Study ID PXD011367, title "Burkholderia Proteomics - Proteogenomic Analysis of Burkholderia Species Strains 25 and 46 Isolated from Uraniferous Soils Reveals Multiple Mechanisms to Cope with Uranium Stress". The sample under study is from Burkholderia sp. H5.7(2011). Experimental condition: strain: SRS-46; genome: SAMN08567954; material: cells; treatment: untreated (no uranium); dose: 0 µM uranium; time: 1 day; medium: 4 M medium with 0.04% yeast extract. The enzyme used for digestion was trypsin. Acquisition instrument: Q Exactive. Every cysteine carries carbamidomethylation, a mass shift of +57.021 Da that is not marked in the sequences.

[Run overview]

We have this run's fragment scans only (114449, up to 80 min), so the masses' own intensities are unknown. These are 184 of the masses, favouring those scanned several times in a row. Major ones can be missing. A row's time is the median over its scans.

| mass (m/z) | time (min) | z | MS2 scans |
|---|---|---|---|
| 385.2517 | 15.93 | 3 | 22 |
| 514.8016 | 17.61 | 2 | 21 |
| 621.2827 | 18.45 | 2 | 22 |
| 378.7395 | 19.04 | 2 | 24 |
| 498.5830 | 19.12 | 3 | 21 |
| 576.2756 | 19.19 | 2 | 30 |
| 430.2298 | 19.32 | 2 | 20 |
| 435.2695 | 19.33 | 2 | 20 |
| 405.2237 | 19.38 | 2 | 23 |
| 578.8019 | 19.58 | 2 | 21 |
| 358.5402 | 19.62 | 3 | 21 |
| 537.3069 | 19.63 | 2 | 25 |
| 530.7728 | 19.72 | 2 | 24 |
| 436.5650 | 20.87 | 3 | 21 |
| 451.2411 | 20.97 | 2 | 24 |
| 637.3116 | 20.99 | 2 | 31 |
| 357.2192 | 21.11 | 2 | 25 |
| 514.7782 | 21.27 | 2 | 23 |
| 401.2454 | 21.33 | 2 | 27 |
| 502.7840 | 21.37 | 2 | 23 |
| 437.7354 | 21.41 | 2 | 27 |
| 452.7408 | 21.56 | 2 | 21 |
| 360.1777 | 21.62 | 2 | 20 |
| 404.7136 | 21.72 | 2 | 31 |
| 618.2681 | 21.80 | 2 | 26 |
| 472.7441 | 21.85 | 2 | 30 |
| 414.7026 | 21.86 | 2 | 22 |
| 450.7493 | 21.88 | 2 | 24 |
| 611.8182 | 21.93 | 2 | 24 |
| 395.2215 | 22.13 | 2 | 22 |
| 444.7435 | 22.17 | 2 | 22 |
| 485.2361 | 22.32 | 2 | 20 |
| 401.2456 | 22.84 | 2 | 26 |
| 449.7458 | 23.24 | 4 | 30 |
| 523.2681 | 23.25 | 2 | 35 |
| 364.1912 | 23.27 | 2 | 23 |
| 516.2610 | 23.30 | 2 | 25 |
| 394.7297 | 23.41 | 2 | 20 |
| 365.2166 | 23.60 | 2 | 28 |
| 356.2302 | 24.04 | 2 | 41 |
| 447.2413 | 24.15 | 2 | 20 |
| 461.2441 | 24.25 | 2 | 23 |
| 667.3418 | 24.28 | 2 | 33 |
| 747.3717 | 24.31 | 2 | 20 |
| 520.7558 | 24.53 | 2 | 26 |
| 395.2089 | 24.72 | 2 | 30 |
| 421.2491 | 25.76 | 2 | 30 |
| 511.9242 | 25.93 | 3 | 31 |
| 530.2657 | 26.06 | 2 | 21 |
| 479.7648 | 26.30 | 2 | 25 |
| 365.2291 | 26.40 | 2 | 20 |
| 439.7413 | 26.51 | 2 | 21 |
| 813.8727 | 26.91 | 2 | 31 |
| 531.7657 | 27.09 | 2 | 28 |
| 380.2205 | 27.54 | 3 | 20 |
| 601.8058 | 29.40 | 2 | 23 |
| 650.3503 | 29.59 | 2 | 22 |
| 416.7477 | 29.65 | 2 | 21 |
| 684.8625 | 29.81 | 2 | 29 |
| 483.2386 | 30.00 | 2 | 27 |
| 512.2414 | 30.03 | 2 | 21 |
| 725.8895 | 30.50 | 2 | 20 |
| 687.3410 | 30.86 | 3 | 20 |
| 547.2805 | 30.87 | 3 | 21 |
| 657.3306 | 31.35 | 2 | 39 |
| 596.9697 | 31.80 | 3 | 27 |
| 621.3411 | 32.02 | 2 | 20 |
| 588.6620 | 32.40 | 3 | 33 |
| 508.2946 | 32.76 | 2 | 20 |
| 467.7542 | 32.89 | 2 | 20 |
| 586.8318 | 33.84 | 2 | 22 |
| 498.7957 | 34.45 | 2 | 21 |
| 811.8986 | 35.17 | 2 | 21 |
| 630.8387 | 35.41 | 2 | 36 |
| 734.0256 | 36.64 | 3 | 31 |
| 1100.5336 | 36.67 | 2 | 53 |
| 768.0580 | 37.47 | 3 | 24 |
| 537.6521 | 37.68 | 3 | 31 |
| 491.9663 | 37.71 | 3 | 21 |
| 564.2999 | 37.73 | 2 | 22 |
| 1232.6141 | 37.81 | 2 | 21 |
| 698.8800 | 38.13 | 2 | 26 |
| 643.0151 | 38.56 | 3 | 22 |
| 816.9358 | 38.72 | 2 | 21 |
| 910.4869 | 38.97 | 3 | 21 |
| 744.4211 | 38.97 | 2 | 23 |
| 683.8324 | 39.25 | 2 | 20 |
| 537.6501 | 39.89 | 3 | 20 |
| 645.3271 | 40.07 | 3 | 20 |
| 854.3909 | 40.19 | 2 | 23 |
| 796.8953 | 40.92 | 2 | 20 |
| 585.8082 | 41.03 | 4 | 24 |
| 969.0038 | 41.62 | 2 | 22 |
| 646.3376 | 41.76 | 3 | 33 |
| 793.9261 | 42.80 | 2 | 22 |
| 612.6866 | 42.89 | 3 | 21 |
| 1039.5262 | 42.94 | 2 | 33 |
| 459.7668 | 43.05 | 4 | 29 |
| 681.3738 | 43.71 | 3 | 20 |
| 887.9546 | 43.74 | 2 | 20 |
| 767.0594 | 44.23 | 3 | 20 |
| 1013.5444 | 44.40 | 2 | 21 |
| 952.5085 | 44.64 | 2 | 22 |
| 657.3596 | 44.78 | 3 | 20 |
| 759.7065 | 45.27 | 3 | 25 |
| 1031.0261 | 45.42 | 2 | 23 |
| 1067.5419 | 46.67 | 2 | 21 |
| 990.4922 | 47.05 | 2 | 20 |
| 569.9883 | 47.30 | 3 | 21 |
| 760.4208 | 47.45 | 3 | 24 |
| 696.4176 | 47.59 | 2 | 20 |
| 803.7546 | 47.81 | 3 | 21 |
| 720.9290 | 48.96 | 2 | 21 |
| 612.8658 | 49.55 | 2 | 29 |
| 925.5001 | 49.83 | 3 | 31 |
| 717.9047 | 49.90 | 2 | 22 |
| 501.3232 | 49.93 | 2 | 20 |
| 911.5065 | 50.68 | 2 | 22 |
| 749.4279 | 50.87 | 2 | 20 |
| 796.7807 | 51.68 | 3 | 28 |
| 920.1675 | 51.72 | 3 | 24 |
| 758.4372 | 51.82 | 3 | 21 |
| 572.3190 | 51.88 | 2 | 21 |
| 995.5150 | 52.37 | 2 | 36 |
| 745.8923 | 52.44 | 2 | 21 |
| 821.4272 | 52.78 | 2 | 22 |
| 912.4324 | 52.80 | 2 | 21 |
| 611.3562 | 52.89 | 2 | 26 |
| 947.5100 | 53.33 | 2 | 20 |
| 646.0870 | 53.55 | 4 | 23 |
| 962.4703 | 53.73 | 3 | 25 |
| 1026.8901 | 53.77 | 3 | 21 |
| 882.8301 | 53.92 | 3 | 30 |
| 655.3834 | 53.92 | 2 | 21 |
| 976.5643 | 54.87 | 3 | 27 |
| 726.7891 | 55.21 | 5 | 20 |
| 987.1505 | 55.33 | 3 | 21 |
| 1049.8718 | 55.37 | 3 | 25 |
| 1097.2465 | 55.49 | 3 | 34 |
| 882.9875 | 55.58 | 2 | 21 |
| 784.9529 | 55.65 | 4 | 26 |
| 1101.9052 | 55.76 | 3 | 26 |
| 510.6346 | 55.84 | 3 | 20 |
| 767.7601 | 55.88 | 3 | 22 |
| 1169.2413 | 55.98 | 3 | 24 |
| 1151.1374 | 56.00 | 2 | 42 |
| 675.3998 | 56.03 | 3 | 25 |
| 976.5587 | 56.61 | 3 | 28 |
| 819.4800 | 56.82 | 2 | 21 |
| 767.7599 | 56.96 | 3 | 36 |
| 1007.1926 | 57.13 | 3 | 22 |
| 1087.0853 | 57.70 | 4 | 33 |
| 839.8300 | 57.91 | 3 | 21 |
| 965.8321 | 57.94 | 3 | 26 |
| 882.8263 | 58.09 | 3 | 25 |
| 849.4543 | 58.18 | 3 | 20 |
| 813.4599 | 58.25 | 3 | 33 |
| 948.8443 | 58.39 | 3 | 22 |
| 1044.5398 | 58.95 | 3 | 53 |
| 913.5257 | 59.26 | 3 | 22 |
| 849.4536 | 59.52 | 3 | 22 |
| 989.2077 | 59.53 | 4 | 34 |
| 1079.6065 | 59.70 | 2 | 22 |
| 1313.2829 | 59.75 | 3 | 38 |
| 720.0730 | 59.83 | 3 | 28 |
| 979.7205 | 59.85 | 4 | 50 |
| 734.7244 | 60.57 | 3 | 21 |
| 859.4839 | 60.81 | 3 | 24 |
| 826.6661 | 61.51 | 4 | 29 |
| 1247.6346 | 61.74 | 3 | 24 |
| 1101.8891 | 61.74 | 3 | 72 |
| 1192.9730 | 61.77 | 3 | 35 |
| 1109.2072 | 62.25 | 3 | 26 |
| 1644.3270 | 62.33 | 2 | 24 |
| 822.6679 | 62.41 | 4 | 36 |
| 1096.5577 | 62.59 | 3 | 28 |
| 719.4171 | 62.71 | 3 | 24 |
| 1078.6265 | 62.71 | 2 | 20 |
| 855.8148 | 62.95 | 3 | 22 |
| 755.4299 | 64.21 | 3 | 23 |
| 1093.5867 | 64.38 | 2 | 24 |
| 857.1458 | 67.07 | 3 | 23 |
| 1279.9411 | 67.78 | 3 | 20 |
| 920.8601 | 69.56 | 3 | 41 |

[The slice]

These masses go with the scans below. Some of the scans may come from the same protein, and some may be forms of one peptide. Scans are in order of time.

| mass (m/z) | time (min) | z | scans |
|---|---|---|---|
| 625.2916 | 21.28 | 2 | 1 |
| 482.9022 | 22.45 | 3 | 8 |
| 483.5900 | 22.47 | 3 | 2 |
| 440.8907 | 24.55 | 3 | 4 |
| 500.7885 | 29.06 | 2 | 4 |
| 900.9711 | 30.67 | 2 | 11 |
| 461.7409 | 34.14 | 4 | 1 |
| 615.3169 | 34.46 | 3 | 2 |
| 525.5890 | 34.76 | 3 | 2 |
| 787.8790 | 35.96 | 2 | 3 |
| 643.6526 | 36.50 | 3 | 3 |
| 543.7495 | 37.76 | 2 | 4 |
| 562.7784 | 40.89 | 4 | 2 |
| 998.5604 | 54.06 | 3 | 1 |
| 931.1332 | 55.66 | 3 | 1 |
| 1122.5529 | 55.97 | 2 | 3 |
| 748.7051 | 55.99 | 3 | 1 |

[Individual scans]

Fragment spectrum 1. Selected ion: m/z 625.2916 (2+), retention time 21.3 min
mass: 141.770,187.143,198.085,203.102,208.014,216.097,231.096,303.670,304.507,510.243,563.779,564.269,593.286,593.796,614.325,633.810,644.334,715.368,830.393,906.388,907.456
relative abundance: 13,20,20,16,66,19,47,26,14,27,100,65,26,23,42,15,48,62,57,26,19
Interpretation: TELM(ox)DPDKER, probability 90%
Protein: Malate dehydrogenase (WJ53_16105, A0AB73FU12, Burkholderia ubonensis)
Labelled peaks:
m/z 644.334: y5+
m/z 906.388: y7+
m/z 510.243: y8++
m/z 231.096: b2+
m/z 203.102: a2+

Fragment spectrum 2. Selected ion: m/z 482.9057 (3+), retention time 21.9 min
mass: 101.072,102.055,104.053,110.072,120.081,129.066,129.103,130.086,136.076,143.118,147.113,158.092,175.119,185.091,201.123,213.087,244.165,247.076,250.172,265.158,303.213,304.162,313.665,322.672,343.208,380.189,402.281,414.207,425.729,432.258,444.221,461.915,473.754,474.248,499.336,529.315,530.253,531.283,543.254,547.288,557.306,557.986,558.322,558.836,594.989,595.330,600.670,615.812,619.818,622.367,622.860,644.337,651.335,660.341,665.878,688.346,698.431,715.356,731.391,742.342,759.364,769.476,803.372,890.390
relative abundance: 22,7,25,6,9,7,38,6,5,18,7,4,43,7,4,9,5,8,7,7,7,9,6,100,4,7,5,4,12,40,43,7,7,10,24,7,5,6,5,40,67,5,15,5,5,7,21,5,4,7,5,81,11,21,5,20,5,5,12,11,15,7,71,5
Interpretation: GRTELMDPDKER, probability 99%
Protein: Malate dehydrogenase (WJ53_16105, A0AB73FU12, Burkholderia ubonensis)
Labelled peaks:
m/z 175.119: y1+
m/z 304.162: y2+
m/z 432.258: y3+
m/z 547.288: y4+
m/z 644.337: y5+
m/z 322.672: y5++
m/z 759.364: y6+
m/z 380.189: y6++
m/z 158.092: b3++
m/z 444.221: b4+
m/z 557.306: b5+
m/z 688.346: b6+
m/z 803.372: b7+
m/z 530.253: y4-NH3+
m/z 313.665: y5-H2O++
m/z 742.342: y6-NH3+
m/z 185.091: int. DP-CO
m/z 213.087: int. DP
m/z 247.076: int. MD
m/z 102.055: immonium E
m/z 104.053: immonium M

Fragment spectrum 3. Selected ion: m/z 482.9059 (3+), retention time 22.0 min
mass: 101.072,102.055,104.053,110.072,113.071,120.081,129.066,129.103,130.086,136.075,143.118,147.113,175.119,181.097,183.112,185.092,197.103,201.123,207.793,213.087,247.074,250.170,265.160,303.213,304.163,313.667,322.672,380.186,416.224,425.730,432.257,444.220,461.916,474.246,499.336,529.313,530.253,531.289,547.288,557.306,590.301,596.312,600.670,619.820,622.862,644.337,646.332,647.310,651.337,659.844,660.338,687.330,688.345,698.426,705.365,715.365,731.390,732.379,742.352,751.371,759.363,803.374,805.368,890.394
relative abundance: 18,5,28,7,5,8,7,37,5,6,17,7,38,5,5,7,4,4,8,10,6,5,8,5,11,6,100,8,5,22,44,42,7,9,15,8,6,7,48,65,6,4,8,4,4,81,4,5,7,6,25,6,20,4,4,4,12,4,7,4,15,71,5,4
Same precursor as scan 2 and at about the same time. The peaks in common include scan 2's y1+, y2+, y3+, y4+, y5+, y5++, y6+ and y6++.
Interpretation: GRTELMDPDKER, probability 99%
Protein: Malate dehydrogenase (WJ53_16105, A0AB73FU12, Burkholderia ubonensis)
Labelled peaks:
m/z 175.119: y1+
m/z 304.163: y2+
m/z 432.257: y3+
m/z 547.288: y4+
m/z 644.337: y5+
m/z 322.672: y5++
m/z 759.363: y6+
m/z 380.186: y6++
m/z 444.220: b4+
m/z 557.306: b5+
m/z 688.345: b6+
m/z 803.374: b7+
m/z 530.253: y4-NH3+
m/z 313.667: y5-H2O++
m/z 197.103: b2-NH3+
m/z 416.224: a4+
m/z 529.313: a5+
m/z 185.092: int. DP-CO
m/z 213.087: int. DP
m/z 247.074: int. MD
m/z 102.055: immonium E
m/z 104.053: immonium M

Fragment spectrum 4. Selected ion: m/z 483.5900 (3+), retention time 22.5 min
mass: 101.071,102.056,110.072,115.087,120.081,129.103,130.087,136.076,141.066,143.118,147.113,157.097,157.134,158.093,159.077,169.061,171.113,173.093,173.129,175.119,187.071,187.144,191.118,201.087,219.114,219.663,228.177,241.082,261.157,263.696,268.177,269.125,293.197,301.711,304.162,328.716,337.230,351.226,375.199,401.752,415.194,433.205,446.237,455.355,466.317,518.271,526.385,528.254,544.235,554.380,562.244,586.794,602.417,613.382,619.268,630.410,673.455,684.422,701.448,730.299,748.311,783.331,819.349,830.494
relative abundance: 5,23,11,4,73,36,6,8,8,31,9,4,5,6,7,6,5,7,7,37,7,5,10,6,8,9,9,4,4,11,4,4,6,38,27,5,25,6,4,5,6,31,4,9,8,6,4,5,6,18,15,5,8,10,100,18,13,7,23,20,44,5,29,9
Interpretation: KRVVFAEGEEER, probability 99%
Protein: Malate dehydrogenase (WJ53_16105, A0AB73FU12, Burkholderia ubonensis)
Labelled peaks:
m/z 175.119: y1+
m/z 304.162: y2+
m/z 433.205: y3+
m/z 562.244: y4+
m/z 619.268: y5+
m/z 748.311: y6+
m/z 819.349: y7+
m/z 630.410: b5+
m/z 701.448: b6+
m/z 351.226: b6++
m/z 830.494: b7+
m/z 158.093: y1-NH3+
m/z 415.194: y3-H2O+
m/z 544.235: y4-H2O+
m/z 730.299: y6-H2O+
m/z 268.177: b2-NH3+
m/z 466.317: b4-NH3+
m/z 613.382: b5-NH3+
m/z 684.422: b6-NH3+
m/z 602.417: a5+
m/z 673.455: a6+
m/z 159.077: int. EG-CO
m/z 169.061: int. EG-H2O
m/z 173.093: int. AE-CO
m/z 187.071: int. EG
m/z 191.118: int. FA-CO
m/z 201.087: int. AE
m/z 219.114: int. FA
m/z 102.056: immonium E
m/z 120.081: immonium F

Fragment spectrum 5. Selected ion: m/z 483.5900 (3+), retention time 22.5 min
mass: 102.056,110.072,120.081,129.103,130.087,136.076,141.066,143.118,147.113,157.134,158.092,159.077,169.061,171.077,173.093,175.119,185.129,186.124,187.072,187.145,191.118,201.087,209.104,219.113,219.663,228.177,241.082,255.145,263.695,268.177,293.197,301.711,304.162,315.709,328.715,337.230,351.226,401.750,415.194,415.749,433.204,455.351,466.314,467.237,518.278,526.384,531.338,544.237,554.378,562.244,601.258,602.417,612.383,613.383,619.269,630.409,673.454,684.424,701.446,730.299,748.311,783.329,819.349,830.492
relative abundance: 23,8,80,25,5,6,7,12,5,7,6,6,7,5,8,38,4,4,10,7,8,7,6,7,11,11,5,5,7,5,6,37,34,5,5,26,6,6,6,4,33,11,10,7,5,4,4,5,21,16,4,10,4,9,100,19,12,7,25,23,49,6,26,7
The same precursor as scan 4 and at about the same time. Recurring here: scan 4's b7+, y1+, y2+, y3+, y4+, y5+, y6+ and y7+.
Interpretation: KRVVFAEGEEER, probability 99%
Protein: Malate dehydrogenase (WJ53_16105, A0AB73FU12, Burkholderia ubonensis)
Labelled peaks:
m/z 175.119: y1+
m/z 304.162: y2+
m/z 433.204: y3+
m/z 562.244: y4+
m/z 619.269: y5+
m/z 748.311: y6+
m/z 819.349: y7+
m/z 630.409: b5+
m/z 315.709: b5++
m/z 701.446: b6+
m/z 351.226: b6++
m/z 830.492: b7+
m/z 415.749: b7++
m/z 158.092: y1-NH3+
m/z 415.194: y3-H2O+
m/z 544.237: y4-H2O+
m/z 601.258: y5-H2O+
m/z 730.299: y6-H2O+
m/z 268.177: b2-NH3+
m/z 466.314: b4-NH3+
m/z 613.383: b5-NH3+
m/z 684.424: b6-NH3+
m/z 602.417: a5+
m/z 673.454: a6+
m/z 159.077: int. EG-CO
m/z 169.061: int. EG-H2O
m/z 173.093: int. AE-CO
m/z 187.072: int. EG
m/z 191.118: int. FA-CO
m/z 201.087: int. AE
m/z 219.113: int. FA
m/z 102.056: immonium E
m/z 120.081: immonium F

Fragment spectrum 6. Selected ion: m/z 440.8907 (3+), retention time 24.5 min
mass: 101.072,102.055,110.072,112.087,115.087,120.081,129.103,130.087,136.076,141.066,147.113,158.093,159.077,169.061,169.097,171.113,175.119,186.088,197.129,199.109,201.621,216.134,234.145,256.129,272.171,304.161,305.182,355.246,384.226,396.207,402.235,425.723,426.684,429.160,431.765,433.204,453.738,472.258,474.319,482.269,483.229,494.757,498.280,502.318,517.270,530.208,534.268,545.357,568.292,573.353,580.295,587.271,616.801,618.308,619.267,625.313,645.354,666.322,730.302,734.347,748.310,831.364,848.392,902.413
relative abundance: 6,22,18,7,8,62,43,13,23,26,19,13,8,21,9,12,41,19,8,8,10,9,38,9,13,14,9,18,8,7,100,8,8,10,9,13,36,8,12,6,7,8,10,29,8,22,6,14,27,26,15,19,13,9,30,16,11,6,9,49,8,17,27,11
Relative to scan 4, this peptide measures about 128.10 Da lighter. The peaks in common include that scan's y1+, y2+, y3+, y5+ and y6+. Shifted by that mass: scan 4's b5+ to 502.318 (b4+ here), b6+ to 573.353 (b5+ here).
Interpretation: RVVFAEGEEER, probability 99%
Protein: Malate dehydrogenase (WJ53_16105, A0AB73FU12, Burkholderia ubonensis)
Labelled peaks:
m/z 175.119: y1+
m/z 304.161: y2+
m/z 433.204: y3+
m/z 619.267: y5+
m/z 748.310: y6+
m/z 355.246: b3+
m/z 502.318: b4+
m/z 573.353: b5+
m/z 158.093: y1-NH3+
m/z 730.302: y6-H2O+
m/z 474.319: a4+
m/z 545.357: a5+
m/z 102.055: immonium E
m/z 112.087: immonium R-NH3
m/z 120.081: immonium F

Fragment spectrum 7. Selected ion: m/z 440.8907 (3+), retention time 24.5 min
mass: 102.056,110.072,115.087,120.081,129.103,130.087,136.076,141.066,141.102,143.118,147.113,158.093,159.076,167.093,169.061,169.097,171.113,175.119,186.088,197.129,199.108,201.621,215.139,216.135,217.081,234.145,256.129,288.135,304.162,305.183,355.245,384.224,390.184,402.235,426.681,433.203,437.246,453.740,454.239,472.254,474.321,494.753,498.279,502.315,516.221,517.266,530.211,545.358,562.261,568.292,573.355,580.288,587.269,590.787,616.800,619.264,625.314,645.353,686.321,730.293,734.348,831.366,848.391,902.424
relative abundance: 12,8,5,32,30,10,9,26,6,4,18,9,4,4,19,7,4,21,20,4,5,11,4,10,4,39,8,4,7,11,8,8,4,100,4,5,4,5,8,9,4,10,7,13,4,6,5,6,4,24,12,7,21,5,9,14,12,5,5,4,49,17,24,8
The same precursor as scan 6 and at about the same time. The peaks in common include that scan's b3+, b4+, b5+, y1+, y2+, y3+ and y5+.
Interpretation: RVVFAEGEEER, probability 99%
Protein: Malate dehydrogenase (WJ53_16105, A0AB73FU12, Burkholderia ubonensis)
Labelled peaks:
m/z 175.119: y1+
m/z 304.162: y2+
m/z 433.203: y3+
m/z 619.264: y5+
m/z 355.245: b3+
m/z 502.315: b4+
m/z 573.355: b5+
m/z 158.093: y1-NH3+
m/z 730.293: y6-H2O+
m/z 474.321: a4+
m/z 545.358: a5+
m/z 102.056: immonium E
m/z 120.081: immonium F

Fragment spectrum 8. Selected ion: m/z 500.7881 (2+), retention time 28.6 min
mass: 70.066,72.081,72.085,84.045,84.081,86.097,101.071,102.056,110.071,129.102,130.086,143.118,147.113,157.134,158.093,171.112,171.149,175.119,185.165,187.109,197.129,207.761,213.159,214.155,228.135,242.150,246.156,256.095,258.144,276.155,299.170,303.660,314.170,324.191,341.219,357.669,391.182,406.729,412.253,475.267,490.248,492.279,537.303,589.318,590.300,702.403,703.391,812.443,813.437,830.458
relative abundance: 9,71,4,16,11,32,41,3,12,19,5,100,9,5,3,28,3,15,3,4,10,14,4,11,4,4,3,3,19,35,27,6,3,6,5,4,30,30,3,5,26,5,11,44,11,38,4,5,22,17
Interpretation: AVQIVVDEK, probability 99%
Protein: Malate dehydrogenase (WJ53_16105, A0AB73FU12, Burkholderia ubonensis)
Labelled peaks:
m/z 147.113: y1+
m/z 276.155: y2+
m/z 391.182: y3+
m/z 490.248: y4+
m/z 589.318: y5+
m/z 702.403: y6+
m/z 830.458: y7+
m/z 171.112: b2+
m/z 299.170: b3+
m/z 412.253: b4+
m/z 129.102: y1-H2O+
m/z 130.086: y1-NH3+
m/z 258.144: y2-H2O+
m/z 812.443: y7-H2O+
m/z 813.437: y7-NH3+
m/z 406.729: y7-H2O++
m/z 143.118: a2+
m/z 492.279: p-NH3++
m/z 185.165: int. IV-CO
m/z 213.159: int. IV
m/z 214.155: int. QI-CO
m/z 228.135: int. VQ
m/z 242.150: int. QI
m/z 314.170: int. VVD
m/z 341.219: int. VQI
m/z 72.081: immonium V
m/z 84.045: immonium E-H2O
m/z 84.081: immonium K-NH3
m/z 86.097: immonium L/I
m/z 101.071: immonium Q
m/z 102.056: immonium E

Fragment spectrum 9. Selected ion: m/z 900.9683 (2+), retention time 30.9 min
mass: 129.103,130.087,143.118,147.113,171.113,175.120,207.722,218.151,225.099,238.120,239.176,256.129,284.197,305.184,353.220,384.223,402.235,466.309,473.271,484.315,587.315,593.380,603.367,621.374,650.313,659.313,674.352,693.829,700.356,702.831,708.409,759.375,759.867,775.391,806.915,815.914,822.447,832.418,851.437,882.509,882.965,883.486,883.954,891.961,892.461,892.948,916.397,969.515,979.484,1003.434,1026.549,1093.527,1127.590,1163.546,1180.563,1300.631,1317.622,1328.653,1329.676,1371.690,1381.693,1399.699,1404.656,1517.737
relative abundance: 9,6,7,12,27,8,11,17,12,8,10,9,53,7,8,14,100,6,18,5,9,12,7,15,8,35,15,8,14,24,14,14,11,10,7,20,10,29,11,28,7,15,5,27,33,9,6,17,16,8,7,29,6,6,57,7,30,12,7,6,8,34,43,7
Interpretation: VALLSHSNFGTSNAPSAK, probability 99%
Protein: a variant or close relative of Malate dehydrogenase (WJ53_16105, A0AB73FU12, Burkholderia ubonensis)
Labelled peaks:
m/z 147.113: y1+
m/z 218.151: y2+
m/z 305.184: y3+
m/z 402.235: y4+
m/z 473.271: y5+
m/z 587.315: y6+
m/z 674.352: y7+
m/z 775.391: y8+
m/z 832.418: y9+
m/z 979.484: y10+
m/z 1093.527: y11+
m/z 1180.563: y12+
m/z 1317.622: y13+
m/z 659.313: y13++
m/z 1404.656: y14+
m/z 702.831: y14++
m/z 1517.737: y15+
m/z 759.375: y15++
m/z 815.914: y16++
m/z 851.437: y17++
m/z 171.113: b2+
m/z 284.197: b3+
m/z 484.315: b5+
m/z 621.374: b6+
m/z 708.409: b7+
m/z 822.447: b8+
m/z 969.515: b9+
m/z 1026.549: b10+
m/z 1127.590: b11+
m/z 1328.653: b13+
m/z 1399.699: b14+
m/z 700.356: b14++
m/z 129.103: y1-H2O+
m/z 130.087: y1-NH3+
m/z 384.223: y4-H2O+
m/z 1163.546: y12-NH3+
m/z 650.313: y13-H2O++
m/z 693.829: y14-H2O++
m/z 806.915: y16-H2O++
m/z 466.309: b5-H2O+
m/z 603.367: b6-H2O+
m/z 1381.693: b14-H2O+
m/z 143.118: a2+
m/z 593.380: a6+
m/z 891.961: p-H2O++
m/z 892.461: p-NH3++
m/z 225.099: int. SH
m/z 238.120: int. APS-H2O
m/z 256.129: int. APS

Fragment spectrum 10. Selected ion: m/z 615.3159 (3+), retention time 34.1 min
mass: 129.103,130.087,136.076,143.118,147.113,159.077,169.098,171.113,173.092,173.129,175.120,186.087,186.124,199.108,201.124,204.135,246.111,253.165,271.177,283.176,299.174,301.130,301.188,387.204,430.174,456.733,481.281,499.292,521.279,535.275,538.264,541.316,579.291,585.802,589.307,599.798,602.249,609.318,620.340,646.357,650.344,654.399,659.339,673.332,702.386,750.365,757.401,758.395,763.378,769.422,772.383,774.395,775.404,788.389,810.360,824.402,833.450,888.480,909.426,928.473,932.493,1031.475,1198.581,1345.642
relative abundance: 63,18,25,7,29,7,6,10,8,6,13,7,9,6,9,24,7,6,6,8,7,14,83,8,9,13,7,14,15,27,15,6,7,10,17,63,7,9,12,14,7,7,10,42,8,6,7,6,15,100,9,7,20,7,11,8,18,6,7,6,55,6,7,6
Interpretation: LREAALDYHEFPTPGK, probability 99%
Protein: Malate dehydrogenase (WJ53_16105, A0AB73FU12, Burkholderia ubonensis)
Labelled peaks:
m/z 147.113: y1+
m/z 204.135: y2+
m/z 301.188: y3+
m/z 499.292: y5+
m/z 646.357: y6+
m/z 775.404: y7+
m/z 456.733: y8++
m/z 538.264: y9++
m/z 541.316: b5+
m/z 654.399: b6+
m/z 769.422: b7+
m/z 932.493: b8+
m/z 535.275: b9++
m/z 1198.581: b10+
m/z 599.798: b10++
m/z 673.332: b11++
m/z 772.383: b13++
m/z 129.103: y1-H2O+
m/z 130.087: y1-NH3+
m/z 186.124: y2-H2O+
m/z 283.176: y3-H2O+
m/z 481.281: y5-H2O+
m/z 253.165: b2-NH3+
m/z 763.378: b13-H2O++
m/z 609.318: p-H2O+++
m/z 171.113: int. PT-CO
m/z 199.108: int. PT
m/z 301.130: int. YH
m/z 430.174: int. YHE
m/z 136.076: immonium Y
Likely interfering peptide: GGAIVNVSSIASR, charge 2, m/z 615.85; its peaks: y1+ 175.120, b3+ 186.087, b4+ 299.174, y6+ 620.340, y8+ 833.450

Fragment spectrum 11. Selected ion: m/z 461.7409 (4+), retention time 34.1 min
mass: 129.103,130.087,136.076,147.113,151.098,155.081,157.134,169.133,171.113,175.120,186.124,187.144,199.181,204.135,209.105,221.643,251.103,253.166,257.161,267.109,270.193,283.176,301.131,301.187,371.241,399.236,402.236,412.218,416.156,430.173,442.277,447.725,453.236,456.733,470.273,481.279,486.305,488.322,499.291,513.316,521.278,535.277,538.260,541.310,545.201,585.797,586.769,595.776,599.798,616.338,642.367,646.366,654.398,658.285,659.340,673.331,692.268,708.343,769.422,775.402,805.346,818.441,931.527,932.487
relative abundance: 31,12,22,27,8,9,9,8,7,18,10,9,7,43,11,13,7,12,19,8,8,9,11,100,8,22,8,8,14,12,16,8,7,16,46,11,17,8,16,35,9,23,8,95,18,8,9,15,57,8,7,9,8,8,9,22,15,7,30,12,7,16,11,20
Same neutral mass as scan 10, in a different charge state and at about the same time. Recurring here: scan 10's b11++, y1+, y2+, y3+, y5+, y7+, y8++ and y9++.
Interpretation: LREAALDYHEFPTPGK, probability 99%
Protein: Malate dehydrogenase (WJ53_16105, A0AB73FU12, Burkholderia ubonensis)
Labelled peaks:
m/z 147.113: y1+
m/z 204.135: y2+
m/z 301.187: y3+
m/z 151.098: y3++
m/z 402.236: y4+
m/z 499.291: y5+
m/z 775.402: y7+
m/z 456.733: y8++
m/z 538.260: y9++
m/z 595.776: y10++
m/z 270.193: b2+
m/z 399.236: b3+
m/z 470.273: b4+
m/z 541.310: b5+
m/z 654.398: b6+
m/z 769.422: b7+
m/z 932.487: b8+
m/z 535.277: b9++
m/z 599.798: b10++
m/z 673.331: b11++
m/z 129.103: y1-H2O+
m/z 130.087: y1-NH3+
m/z 186.124: y2-H2O+
m/z 283.176: y3-H2O+
m/z 481.279: y5-H2O+
m/z 447.725: y8-H2O++
m/z 586.769: y10-H2O++
m/z 253.166: b2-NH3+
m/z 371.241: a3+
m/z 442.277: a4+
m/z 513.316: a5+
m/z 155.081: int. PG
m/z 267.109: int. HE
m/z 301.131: int. YH
m/z 416.156: int. DYH
m/z 430.173: int. YHE
m/z 545.201: int. DYHE
m/z 136.076: immonium Y

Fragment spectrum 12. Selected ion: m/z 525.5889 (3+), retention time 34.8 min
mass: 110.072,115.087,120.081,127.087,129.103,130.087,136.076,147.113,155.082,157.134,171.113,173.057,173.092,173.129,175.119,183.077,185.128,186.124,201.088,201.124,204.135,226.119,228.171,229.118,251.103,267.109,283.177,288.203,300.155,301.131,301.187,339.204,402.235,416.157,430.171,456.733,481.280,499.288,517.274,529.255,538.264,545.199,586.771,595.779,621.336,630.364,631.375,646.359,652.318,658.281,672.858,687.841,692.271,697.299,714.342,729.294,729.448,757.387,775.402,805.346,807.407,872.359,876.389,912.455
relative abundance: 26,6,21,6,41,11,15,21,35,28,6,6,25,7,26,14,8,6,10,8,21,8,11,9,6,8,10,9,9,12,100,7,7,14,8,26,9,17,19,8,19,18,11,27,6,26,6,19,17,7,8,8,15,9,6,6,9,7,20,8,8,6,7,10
Relative to scan 10, this peptide measures about 269.18 Da lighter. Recurring here: that scan's y1+, y2+, y3+, y5+, y6+, y7+, y8++ and y9++.
Interpretation: EAALDYHEFPTPGK, probability 99%
Protein: Malate dehydrogenase (WJ53_16105, A0AB73FU12, Burkholderia ubonensis)
Labelled peaks:
m/z 147.113: y1+
m/z 204.135: y2+
m/z 301.187: y3+
m/z 402.235: y4+
m/z 499.288: y5+
m/z 646.359: y6+
m/z 775.402: y7+
m/z 912.455: y8+
m/z 456.733: y8++
m/z 538.264: y9++
m/z 595.779: y10++
m/z 652.318: y11++
m/z 687.841: y12++
m/z 201.088: b2+
m/z 129.103: y1-H2O+
m/z 130.087: y1-NH3+
m/z 186.124: y2-H2O+
m/z 283.177: y3-H2O+
m/z 481.280: y5-H2O+
m/z 757.387: y7-H2O+
m/z 529.255: y9-H2O++
m/z 586.771: y10-H2O++
m/z 183.077: b2-H2O+
m/z 173.092: a2+
m/z 127.087: int. PG-CO
m/z 155.082: int. PG
m/z 157.134: int. AL-CO
m/z 185.128: int. AL
m/z 201.124: int. LD-CO
m/z 229.118: int. LD
m/z 267.109: int. HE
m/z 300.155: int. ALD
m/z 301.131: int. YH
m/z 416.157: int. DYH
m/z 430.171: int. YHE
m/z 545.199: int. DYHE
m/z 110.072: immonium H
m/z 120.081: immonium F
m/z 136.076: immonium Y

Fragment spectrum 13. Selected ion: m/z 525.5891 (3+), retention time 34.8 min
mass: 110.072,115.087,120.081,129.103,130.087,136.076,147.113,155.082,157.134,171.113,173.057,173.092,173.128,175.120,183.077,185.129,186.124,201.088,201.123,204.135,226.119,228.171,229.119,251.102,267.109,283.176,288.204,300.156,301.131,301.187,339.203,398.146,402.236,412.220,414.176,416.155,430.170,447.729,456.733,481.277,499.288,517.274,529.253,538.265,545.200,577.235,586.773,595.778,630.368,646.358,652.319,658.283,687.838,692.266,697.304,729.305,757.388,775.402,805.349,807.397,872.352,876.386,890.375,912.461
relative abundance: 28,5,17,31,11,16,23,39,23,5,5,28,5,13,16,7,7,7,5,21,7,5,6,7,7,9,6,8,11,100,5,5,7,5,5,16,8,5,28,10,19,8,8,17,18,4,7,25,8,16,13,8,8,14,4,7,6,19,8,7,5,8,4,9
Same precursor as scan 12 and at about the same time. Recurring here: that scan's y6+, y7+, y8+, y8++, y9++, y10++, y11++ and y12++.
Interpretation: EAALDYHEFPTPGK, probability 99%
Protein: Malate dehydrogenase (WJ53_16105, A0AB73FU12, Burkholderia ubonensis)
Labelled peaks:
m/z 147.113: y1+
m/z 204.135: y2+
m/z 301.187: y3+
m/z 402.236: y4+
m/z 499.288: y5+
m/z 646.358: y6+
m/z 775.402: y7+
m/z 912.461: y8+
m/z 456.733: y8++
m/z 538.265: y9++
m/z 595.778: y10++
m/z 652.319: y11++
m/z 687.838: y12++
m/z 201.088: b2+
m/z 129.103: y1-H2O+
m/z 130.087: y1-NH3+
m/z 186.124: y2-H2O+
m/z 283.176: y3-H2O+
m/z 481.277: y5-H2O+
m/z 757.388: y7-H2O+
m/z 447.729: y8-H2O++
m/z 586.773: y10-H2O++
m/z 183.077: b2-H2O+
m/z 173.092: a2+
m/z 155.082: int. PG
m/z 157.134: int. AL-CO
m/z 185.129: int. AL
m/z 201.123: int. LD-CO
m/z 229.119: int. LD
m/z 267.109: int. HE
m/z 300.156: int. ALD
m/z 301.131: int. YH
m/z 414.176: int. HEF
m/z 416.155: int. DYH
m/z 430.170: int. YHE
m/z 545.200: int. DYHE
m/z 110.072: immonium H
m/z 120.081: immonium F
m/z 136.076: immonium Y

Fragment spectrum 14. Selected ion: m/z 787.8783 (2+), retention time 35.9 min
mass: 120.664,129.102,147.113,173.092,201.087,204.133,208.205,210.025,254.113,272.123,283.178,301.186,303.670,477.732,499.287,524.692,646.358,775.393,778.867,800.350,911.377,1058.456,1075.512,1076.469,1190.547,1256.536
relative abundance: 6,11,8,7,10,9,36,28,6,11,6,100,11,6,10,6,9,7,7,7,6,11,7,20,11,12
Same neutral mass as scan 12, at another charge. Shared peaks include that scan's b2+, y1+, y2+, y3+, y5+, y6+ and y7+.
Interpretation: EAALDYHEFPTPGK, probability 99%
Protein: Malate dehydrogenase (WJ53_16105, A0AB73FU12, Burkholderia ubonensis)
Labelled peaks:
m/z 147.113: y1+
m/z 204.133: y2+
m/z 301.186: y3+
m/z 499.287: y5+
m/z 646.358: y6+
m/z 775.393: y7+
m/z 1075.512: y9+
m/z 1190.547: y10+
m/z 201.087: b2+
m/z 272.123: b3+
m/z 800.350: b7+
m/z 1076.469: b9+
m/z 129.102: y1-H2O+
m/z 283.178: y3-H2O+
m/z 254.113: b3-H2O+
m/z 1058.456: b9-H2O+
m/z 173.092: a2+
m/z 778.867: p-H2O++

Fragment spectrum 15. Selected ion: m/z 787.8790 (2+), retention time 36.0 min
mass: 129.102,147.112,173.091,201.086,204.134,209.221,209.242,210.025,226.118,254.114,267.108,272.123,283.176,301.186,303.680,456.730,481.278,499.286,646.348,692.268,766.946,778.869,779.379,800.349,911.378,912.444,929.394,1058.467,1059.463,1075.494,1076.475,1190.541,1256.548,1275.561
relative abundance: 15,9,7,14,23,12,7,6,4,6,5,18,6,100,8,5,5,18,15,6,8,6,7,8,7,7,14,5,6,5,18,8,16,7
Same precursor as scan 14 and at about the same time. The peaks in common include scan 14's b7+, b9+, y1+, y2+, y3+, y5+, y6+ and y10+.
Interpretation: EAALDYHEFPTPGK, probability 99%
Protein: Malate dehydrogenase (WJ53_16105, A0AB73FU12, Burkholderia ubonensis)
Labelled peaks:
m/z 147.112: y1+
m/z 204.134: y2+
m/z 301.186: y3+
m/z 499.286: y5+
m/z 646.348: y6+
m/z 912.444: y8+
m/z 456.730: y8++
m/z 1190.541: y10+
m/z 201.086: b2+
m/z 272.123: b3+
m/z 800.349: b7+
m/z 929.394: b8+
m/z 1076.475: b9+
m/z 129.102: y1-H2O+
m/z 283.176: y3-H2O+
m/z 481.278: y5-H2O+
m/z 254.114: b3-H2O+
m/z 911.378: b8-H2O+
m/z 1058.467: b9-H2O+
m/z 1256.548: b11-H2O+
m/z 173.091: a2+
m/z 778.869: p-H2O++
m/z 267.108: int. HE
m/z 1059.463: b9-H2O+ M+1

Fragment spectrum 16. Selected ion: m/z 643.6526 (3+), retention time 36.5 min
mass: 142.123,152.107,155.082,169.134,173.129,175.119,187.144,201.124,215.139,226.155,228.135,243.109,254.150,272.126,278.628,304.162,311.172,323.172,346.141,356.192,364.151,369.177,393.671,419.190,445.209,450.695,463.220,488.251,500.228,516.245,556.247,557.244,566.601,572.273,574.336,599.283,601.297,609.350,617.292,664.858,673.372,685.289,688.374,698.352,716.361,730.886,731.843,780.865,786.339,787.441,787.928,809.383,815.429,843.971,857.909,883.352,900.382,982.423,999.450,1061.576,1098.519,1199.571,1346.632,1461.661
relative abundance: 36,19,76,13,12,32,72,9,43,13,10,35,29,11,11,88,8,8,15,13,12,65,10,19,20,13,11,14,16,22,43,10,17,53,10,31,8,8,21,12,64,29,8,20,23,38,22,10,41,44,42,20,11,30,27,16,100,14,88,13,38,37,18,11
Interpretation: LTPGVDFTVVNTEHDER, probability 99%
Protein: Malate dehydrogenase (WJ53_16105, A0AB73FU12, Burkholderia ubonensis)
Labelled peaks:
m/z 175.119: y1+
m/z 304.162: y2+
m/z 419.190: y3+
m/z 556.247: y4+
m/z 278.628: y4++
m/z 685.289: y5+
m/z 786.339: y6+
m/z 393.671: y6++
m/z 900.382: y7+
m/z 450.695: y7++
m/z 999.450: y8+
m/z 500.228: y8++
m/z 1098.519: y9+
m/z 1199.571: y10+
m/z 1346.632: y11+
m/z 1461.661: y12+
m/z 780.865: y13++
m/z 809.383: y14++
m/z 857.909: y15++
m/z 572.273: y15+++
m/z 215.139: b2+
m/z 883.352: y7-NH3+
m/z 982.423: y8-NH3+
m/z 187.144: a2+
m/z 155.082: int. PG
m/z 173.129: int. TV-CO
m/z 201.124: int. TV
m/z 254.150: int. PGV
m/z 272.126: int. GVD
m/z 346.141: int. DFT-H2O
m/z 364.151: int. DFT
m/z 369.177: int. PGVD
m/z 463.220: int. VDFT
m/z 516.245: int. PGVDF
m/z 617.292: int. PGVDFT

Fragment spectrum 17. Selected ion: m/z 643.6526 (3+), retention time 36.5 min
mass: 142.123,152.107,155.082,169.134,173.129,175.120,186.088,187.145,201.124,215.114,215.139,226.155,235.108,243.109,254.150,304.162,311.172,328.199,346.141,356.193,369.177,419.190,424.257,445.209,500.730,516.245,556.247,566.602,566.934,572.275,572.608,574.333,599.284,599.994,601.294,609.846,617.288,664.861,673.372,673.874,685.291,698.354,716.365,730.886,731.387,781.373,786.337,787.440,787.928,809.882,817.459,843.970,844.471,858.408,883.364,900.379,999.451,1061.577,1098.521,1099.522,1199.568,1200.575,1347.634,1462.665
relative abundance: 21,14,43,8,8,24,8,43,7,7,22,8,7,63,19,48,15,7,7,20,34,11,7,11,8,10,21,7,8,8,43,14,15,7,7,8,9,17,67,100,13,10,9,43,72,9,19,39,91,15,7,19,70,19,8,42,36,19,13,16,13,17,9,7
Same precursor as scan 16 and at about the same time. Shared peaks include that scan's y4+, y5+, y6+, y7+, y8+, y9+, y10+ and y15+++.
Interpretation: LTPGVDFTVVNTEHDER, probability 99%
Protein: Malate dehydrogenase (WJ53_16105, A0AB73FU12, Burkholderia ubonensis)
Labelled peaks:
m/z 175.120: y1+
m/z 304.162: y2+
m/z 419.190: y3+
m/z 556.247: y4+
m/z 685.291: y5+
m/z 786.337: y6+
m/z 900.379: y7+
m/z 999.451: y8+
m/z 1098.521: y9+
m/z 1199.568: y10+
m/z 572.275: y15+++
m/z 215.139: b2+
m/z 883.364: y7-NH3+
m/z 187.145: a2+
m/z 254.150: int. PGV
m/z 369.177: int. PGVD
m/z 516.245: int. PGVDF
m/z 1099.522: y9+ M+1
m/z 1200.575: y10+ M+1
Likely interfering peptide: GGQLIDQRPFGSVGTIQR, charge 3, m/z 643.68; its peaks: b3+ 243.109, b4+ 356.193, y5+ 574.333, y8+ 817.459, y10+ 1061.577

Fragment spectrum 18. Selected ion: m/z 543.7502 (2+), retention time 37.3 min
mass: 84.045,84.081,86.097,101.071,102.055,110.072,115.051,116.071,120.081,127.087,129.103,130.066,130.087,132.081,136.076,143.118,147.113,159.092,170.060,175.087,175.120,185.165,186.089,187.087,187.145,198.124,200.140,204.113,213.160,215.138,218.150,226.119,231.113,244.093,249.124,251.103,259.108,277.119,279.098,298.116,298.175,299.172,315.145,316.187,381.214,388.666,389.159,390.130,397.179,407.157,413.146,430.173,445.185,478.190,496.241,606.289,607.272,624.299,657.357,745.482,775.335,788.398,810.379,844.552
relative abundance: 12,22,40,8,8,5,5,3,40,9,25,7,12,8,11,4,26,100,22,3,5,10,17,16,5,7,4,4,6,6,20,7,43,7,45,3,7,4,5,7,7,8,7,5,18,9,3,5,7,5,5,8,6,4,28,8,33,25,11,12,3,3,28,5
Interpretation: EFWQDYAK, probability 99%
Protein: Malate dehydrogenase (WJ53_16105, A0AB73FU12, Burkholderia ubonensis)
Labelled peaks:
m/z 147.113: y1+
m/z 218.150: y2+
m/z 381.214: y3+
m/z 496.241: y4+
m/z 624.299: y5+
m/z 810.379: y6+
m/z 277.119: b2+
m/z 129.103: y1-H2O+
m/z 130.087: y1-NH3+
m/z 200.140: y2-H2O+
m/z 606.289: y5-H2O+
m/z 607.272: y5-NH3+
m/z 397.179: y6-NH3++
m/z 259.108: b2-H2O+
m/z 445.185: b3-H2O+
m/z 102.055: a1+
m/z 249.124: a2+
m/z 244.093: int. QD
m/z 251.103: int. DY-CO
m/z 279.098: int. DY
m/z 315.145: int. WQ
m/z 407.157: int. QDY
m/z 430.173: int. WQD
m/z 84.045: immonium E-H2O
m/z 84.081: immonium K-NH3
m/z 101.071: immonium Q
m/z 120.081: immonium F
m/z 136.076: immonium Y
m/z 159.092: immonium W

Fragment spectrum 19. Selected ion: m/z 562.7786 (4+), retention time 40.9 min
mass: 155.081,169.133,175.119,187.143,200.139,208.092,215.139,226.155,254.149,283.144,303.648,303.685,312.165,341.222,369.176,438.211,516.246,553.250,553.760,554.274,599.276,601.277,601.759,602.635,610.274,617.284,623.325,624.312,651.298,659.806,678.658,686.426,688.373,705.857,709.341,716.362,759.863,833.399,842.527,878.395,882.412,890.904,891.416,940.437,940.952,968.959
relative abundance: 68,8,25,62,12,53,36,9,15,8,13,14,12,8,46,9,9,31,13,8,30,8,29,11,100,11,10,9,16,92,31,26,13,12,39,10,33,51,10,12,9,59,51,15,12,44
Against scan 16, this peptide measures about 319.15 Da heavier. Recurring here: scan 16's b2+ and y1+. Moved by the same mass, divided by the ion's charge: that scan's y2+ to 623.325 (y4+ here), y4++ to 438.211 (y6++ here), y6++ to 553.250 (y8++ here), y7++ to 610.274 (y9++ here), y8++ to 659.806 (y10++ here).
Interpretation: LTPGVDFTVVNTEHDERYR, probability 99%
Protein: Malate dehydrogenase (WJ53_16105, A0AB73FU12, Burkholderia ubonensis)
Labelled peaks:
m/z 175.119: y1+
m/z 623.325: y4+
m/z 312.165: y4++
m/z 438.211: y6++
m/z 553.250: y8++
m/z 369.176: y8+++
m/z 610.274: y9++
m/z 659.806: y10++
m/z 709.341: y11++
m/z 759.863: y12++
m/z 833.399: y13++
m/z 890.904: y14++
m/z 940.437: y15++
m/z 968.959: y16++
m/z 678.658: y17+++
m/z 215.139: b2+
m/z 303.648: y4-NH3++
m/z 601.277: y9-H2O++
m/z 601.759: y9-NH3++
m/z 651.298: y10-NH3++
m/z 882.412: y14-NH3++
m/z 187.143: a2+
m/z 155.081: int. PG
m/z 254.149: int. PGV
m/z 516.246: int. PGVDF

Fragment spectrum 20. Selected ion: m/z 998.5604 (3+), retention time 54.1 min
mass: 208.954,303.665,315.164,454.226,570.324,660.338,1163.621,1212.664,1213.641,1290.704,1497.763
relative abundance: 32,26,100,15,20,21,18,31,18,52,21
Interpretation: SNLVGVVTN(deam)GTAVLGLGNIGPLASKPVMEGK, probability 45%; SNLVGVVTNGTAVLGLGNIGPLASKPVMEGK selected as M+1, probability 10%; none of these, probability 45%
Either deamidation, or the instrument picked a heavier isotope.
Protein: Malate dehydrogenase (WJ53_16105, A0AB73FU12, Burkholderia ubonensis), if the peptide is right
Labelled peaks under the best match:
m/z 660.338: y6+
m/z 1212.664: y25++
m/z 1290.704: y27++
m/z 315.164: b3+
m/z 570.324: b6+
m/z 1213.641: b13+
m/z 454.226: b5-NH3+

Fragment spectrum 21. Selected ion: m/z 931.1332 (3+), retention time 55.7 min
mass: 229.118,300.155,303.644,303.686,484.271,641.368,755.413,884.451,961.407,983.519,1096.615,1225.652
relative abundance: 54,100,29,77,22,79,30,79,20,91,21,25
Interpretation: DLALAYSPGVAFACEEIVENPLNAAR selected as M+1, probability 90%
Protein: Malate dehydrogenase (WJ53_16105, A0AB73FU12, Burkholderia ubonensis)
Labelled peaks:
m/z 641.368: y6+
m/z 755.413: y7+
m/z 884.451: y8+
m/z 983.519: y9+
m/z 1096.615: y10+
m/z 1225.652: y11+
m/z 229.118: b2+
m/z 300.155: b3+
m/z 484.271: b5+

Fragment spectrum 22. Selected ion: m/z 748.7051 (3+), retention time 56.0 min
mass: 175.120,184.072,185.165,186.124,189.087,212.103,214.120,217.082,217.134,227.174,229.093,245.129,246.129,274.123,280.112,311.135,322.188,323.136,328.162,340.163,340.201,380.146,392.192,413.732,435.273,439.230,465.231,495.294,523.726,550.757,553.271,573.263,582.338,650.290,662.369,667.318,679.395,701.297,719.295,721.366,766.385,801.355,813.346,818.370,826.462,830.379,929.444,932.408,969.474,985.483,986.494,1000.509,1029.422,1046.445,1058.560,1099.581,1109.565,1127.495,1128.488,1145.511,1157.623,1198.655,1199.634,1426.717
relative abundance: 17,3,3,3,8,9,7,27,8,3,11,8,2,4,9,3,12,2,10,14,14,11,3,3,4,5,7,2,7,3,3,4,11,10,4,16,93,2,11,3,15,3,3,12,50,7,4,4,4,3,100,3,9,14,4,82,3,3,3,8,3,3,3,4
Interpretation: TDYPNQVNNVLCFPFIFR, probability 99%
Protein: Malate dehydrogenase (WJ53_16105, A0AB73FU12, Burkholderia ubonensis)
Labelled peaks:
m/z 175.120: y1+
m/z 322.188: y2+
m/z 435.273: y3+
m/z 582.338: y4+
m/z 679.395: y5+
m/z 340.201: y5++
m/z 826.462: y6+
m/z 413.732: y6++
m/z 986.494: y7+
m/z 1099.581: y8+
m/z 1198.655: y9+
m/z 1426.717: y11+
m/z 217.082: b2+
m/z 380.146: b3+
m/z 719.295: b6+
m/z 818.370: b7+
m/z 932.408: b8+
m/z 1046.445: b9+
m/z 1145.511: b10+
m/z 662.369: y5-NH3+
m/z 969.474: y7-NH3+
m/z 701.297: b6-H2O+
m/z 801.355: b7-NH3+
m/z 1029.422: b9-NH3+
m/z 1127.495: b10-H2O+
m/z 1128.488: b10-NH3+
m/z 189.087: a2+
m/z 186.124: int. VN-CO
m/z 212.103: int. PN
m/z 214.120: int. VN
m/z 217.134: int. FP-CO
m/z 229.093: int. NN
m/z 245.129: int. FP
m/z 246.129: int. LC-CO
m/z 274.123: int. LC
m/z 328.162: int. VNN
m/z 340.163: int. PNQ
m/z 439.230: int. PNQV
m/z 553.271: int. PNQVN
m/z 667.318: int. PNQVNN

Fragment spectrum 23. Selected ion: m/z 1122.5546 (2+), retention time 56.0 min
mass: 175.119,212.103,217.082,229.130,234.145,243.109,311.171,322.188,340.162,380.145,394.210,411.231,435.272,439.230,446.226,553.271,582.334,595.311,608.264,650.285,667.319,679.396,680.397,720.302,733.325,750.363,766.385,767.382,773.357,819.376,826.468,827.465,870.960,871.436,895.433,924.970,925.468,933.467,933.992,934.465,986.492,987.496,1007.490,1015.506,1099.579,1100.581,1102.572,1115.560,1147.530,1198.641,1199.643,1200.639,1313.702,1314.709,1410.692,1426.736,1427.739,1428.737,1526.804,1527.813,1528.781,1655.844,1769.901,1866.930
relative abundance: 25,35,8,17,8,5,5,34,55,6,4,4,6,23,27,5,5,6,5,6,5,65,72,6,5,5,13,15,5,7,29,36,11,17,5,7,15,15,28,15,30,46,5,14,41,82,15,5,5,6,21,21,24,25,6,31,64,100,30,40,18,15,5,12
The same neutral mass as scan 22, at another charge and at about the same time. Shared peaks include scan 22's y3+, y4+, y5+, y6+, y7+, y8+, y9+ and y11+.
Interpretation: TDYPNQVNNVLCFPFIFR, probability 99%
Protein: Malate dehydrogenase (WJ53_16105, A0AB73FU12, Burkholderia ubonensis)
Labelled peaks:
m/z 175.119: y1+
m/z 322.188: y2+
m/z 435.272: y3+
m/z 582.334: y4+
m/z 679.396: y5+
m/z 826.468: y6+
m/z 986.492: y7+
m/z 1099.579: y8+
m/z 1198.641: y9+
m/z 1426.736: y11+
m/z 217.082: b2+
m/z 380.145: b3+
m/z 340.162: int. PNQ
m/z 439.230: int. PNQV
m/z 553.271: int. PNQVN
m/z 667.319: int. PNQVNN

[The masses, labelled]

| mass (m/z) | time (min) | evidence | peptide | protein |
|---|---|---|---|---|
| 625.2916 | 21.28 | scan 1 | TELM(ox)DPDKER | Malate dehydrogenase (A0AB73FU12) |
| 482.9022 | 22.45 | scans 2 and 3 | GRTELMDPDKER | Malate dehydrogenase (A0AB73FU12) |
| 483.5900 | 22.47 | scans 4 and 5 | KRVVFAEGEEER | Malate dehydrogenase (A0AB73FU12) |
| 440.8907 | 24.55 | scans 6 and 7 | RVVFAEGEEER | Malate dehydrogenase (A0AB73FU12) |
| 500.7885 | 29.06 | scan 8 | AVQIVVDEK | Malate dehydrogenase (A0AB73FU12) |
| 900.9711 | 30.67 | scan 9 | VALLSHSNFGTSNAPSAK | a variant or close relative of Malate dehydrogenase (A0AB73FU12) |
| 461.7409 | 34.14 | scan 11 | LREAALDYHEFPTPGK | Malate dehydrogenase (A0AB73FU12) |
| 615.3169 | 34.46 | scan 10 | LREAALDYHEFPTPGK | Malate dehydrogenase (A0AB73FU12) |
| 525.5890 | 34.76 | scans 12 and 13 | EAALDYHEFPTPGK | Malate dehydrogenase (A0AB73FU12) |
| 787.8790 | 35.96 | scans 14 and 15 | EAALDYHEFPTPGK | Malate dehydrogenase (A0AB73FU12) |
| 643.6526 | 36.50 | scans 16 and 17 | LTPGVDFTVVNTEHDER | Malate dehydrogenase (A0AB73FU12) |
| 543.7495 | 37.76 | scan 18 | EFWQDYAK | Malate dehydrogenase (A0AB73FU12) |
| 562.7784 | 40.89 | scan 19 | LTPGVDFTVVNTEHDERYR | Malate dehydrogenase (A0AB73FU12) |
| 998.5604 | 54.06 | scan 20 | SNLVGVVTN(deam)GTAVLGLGNIGPLASKPVMEGK (only a guess) | Malate dehydrogenase (A0AB73FU12), if the peptide is right |
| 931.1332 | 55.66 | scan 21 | DLALAYSPGVAFACEEIVENPLNAAR selected as M+1 | Malate dehydrogenase (A0AB73FU12) |
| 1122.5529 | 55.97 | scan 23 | TDYPNQVNNVLCFPFIFR | Malate dehydrogenase (A0AB73FU12) |
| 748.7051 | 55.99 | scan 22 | TDYPNQVNNVLCFPFIFR | Malate dehydrogenase (A0AB73FU12) |

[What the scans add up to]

- Scans 1, 2, 3, 4, 5, 6, 7, 8, 9, 10, 11, 12, 13, 14, 15, 16, 17, 18, 19, 21, 22 and 23: 13 peptides of Malate dehydrogenase (WJ53_16105, A0AB73FU12, Burkholderia ubonensis) or of its close relatives. Scan 20 may belong here too.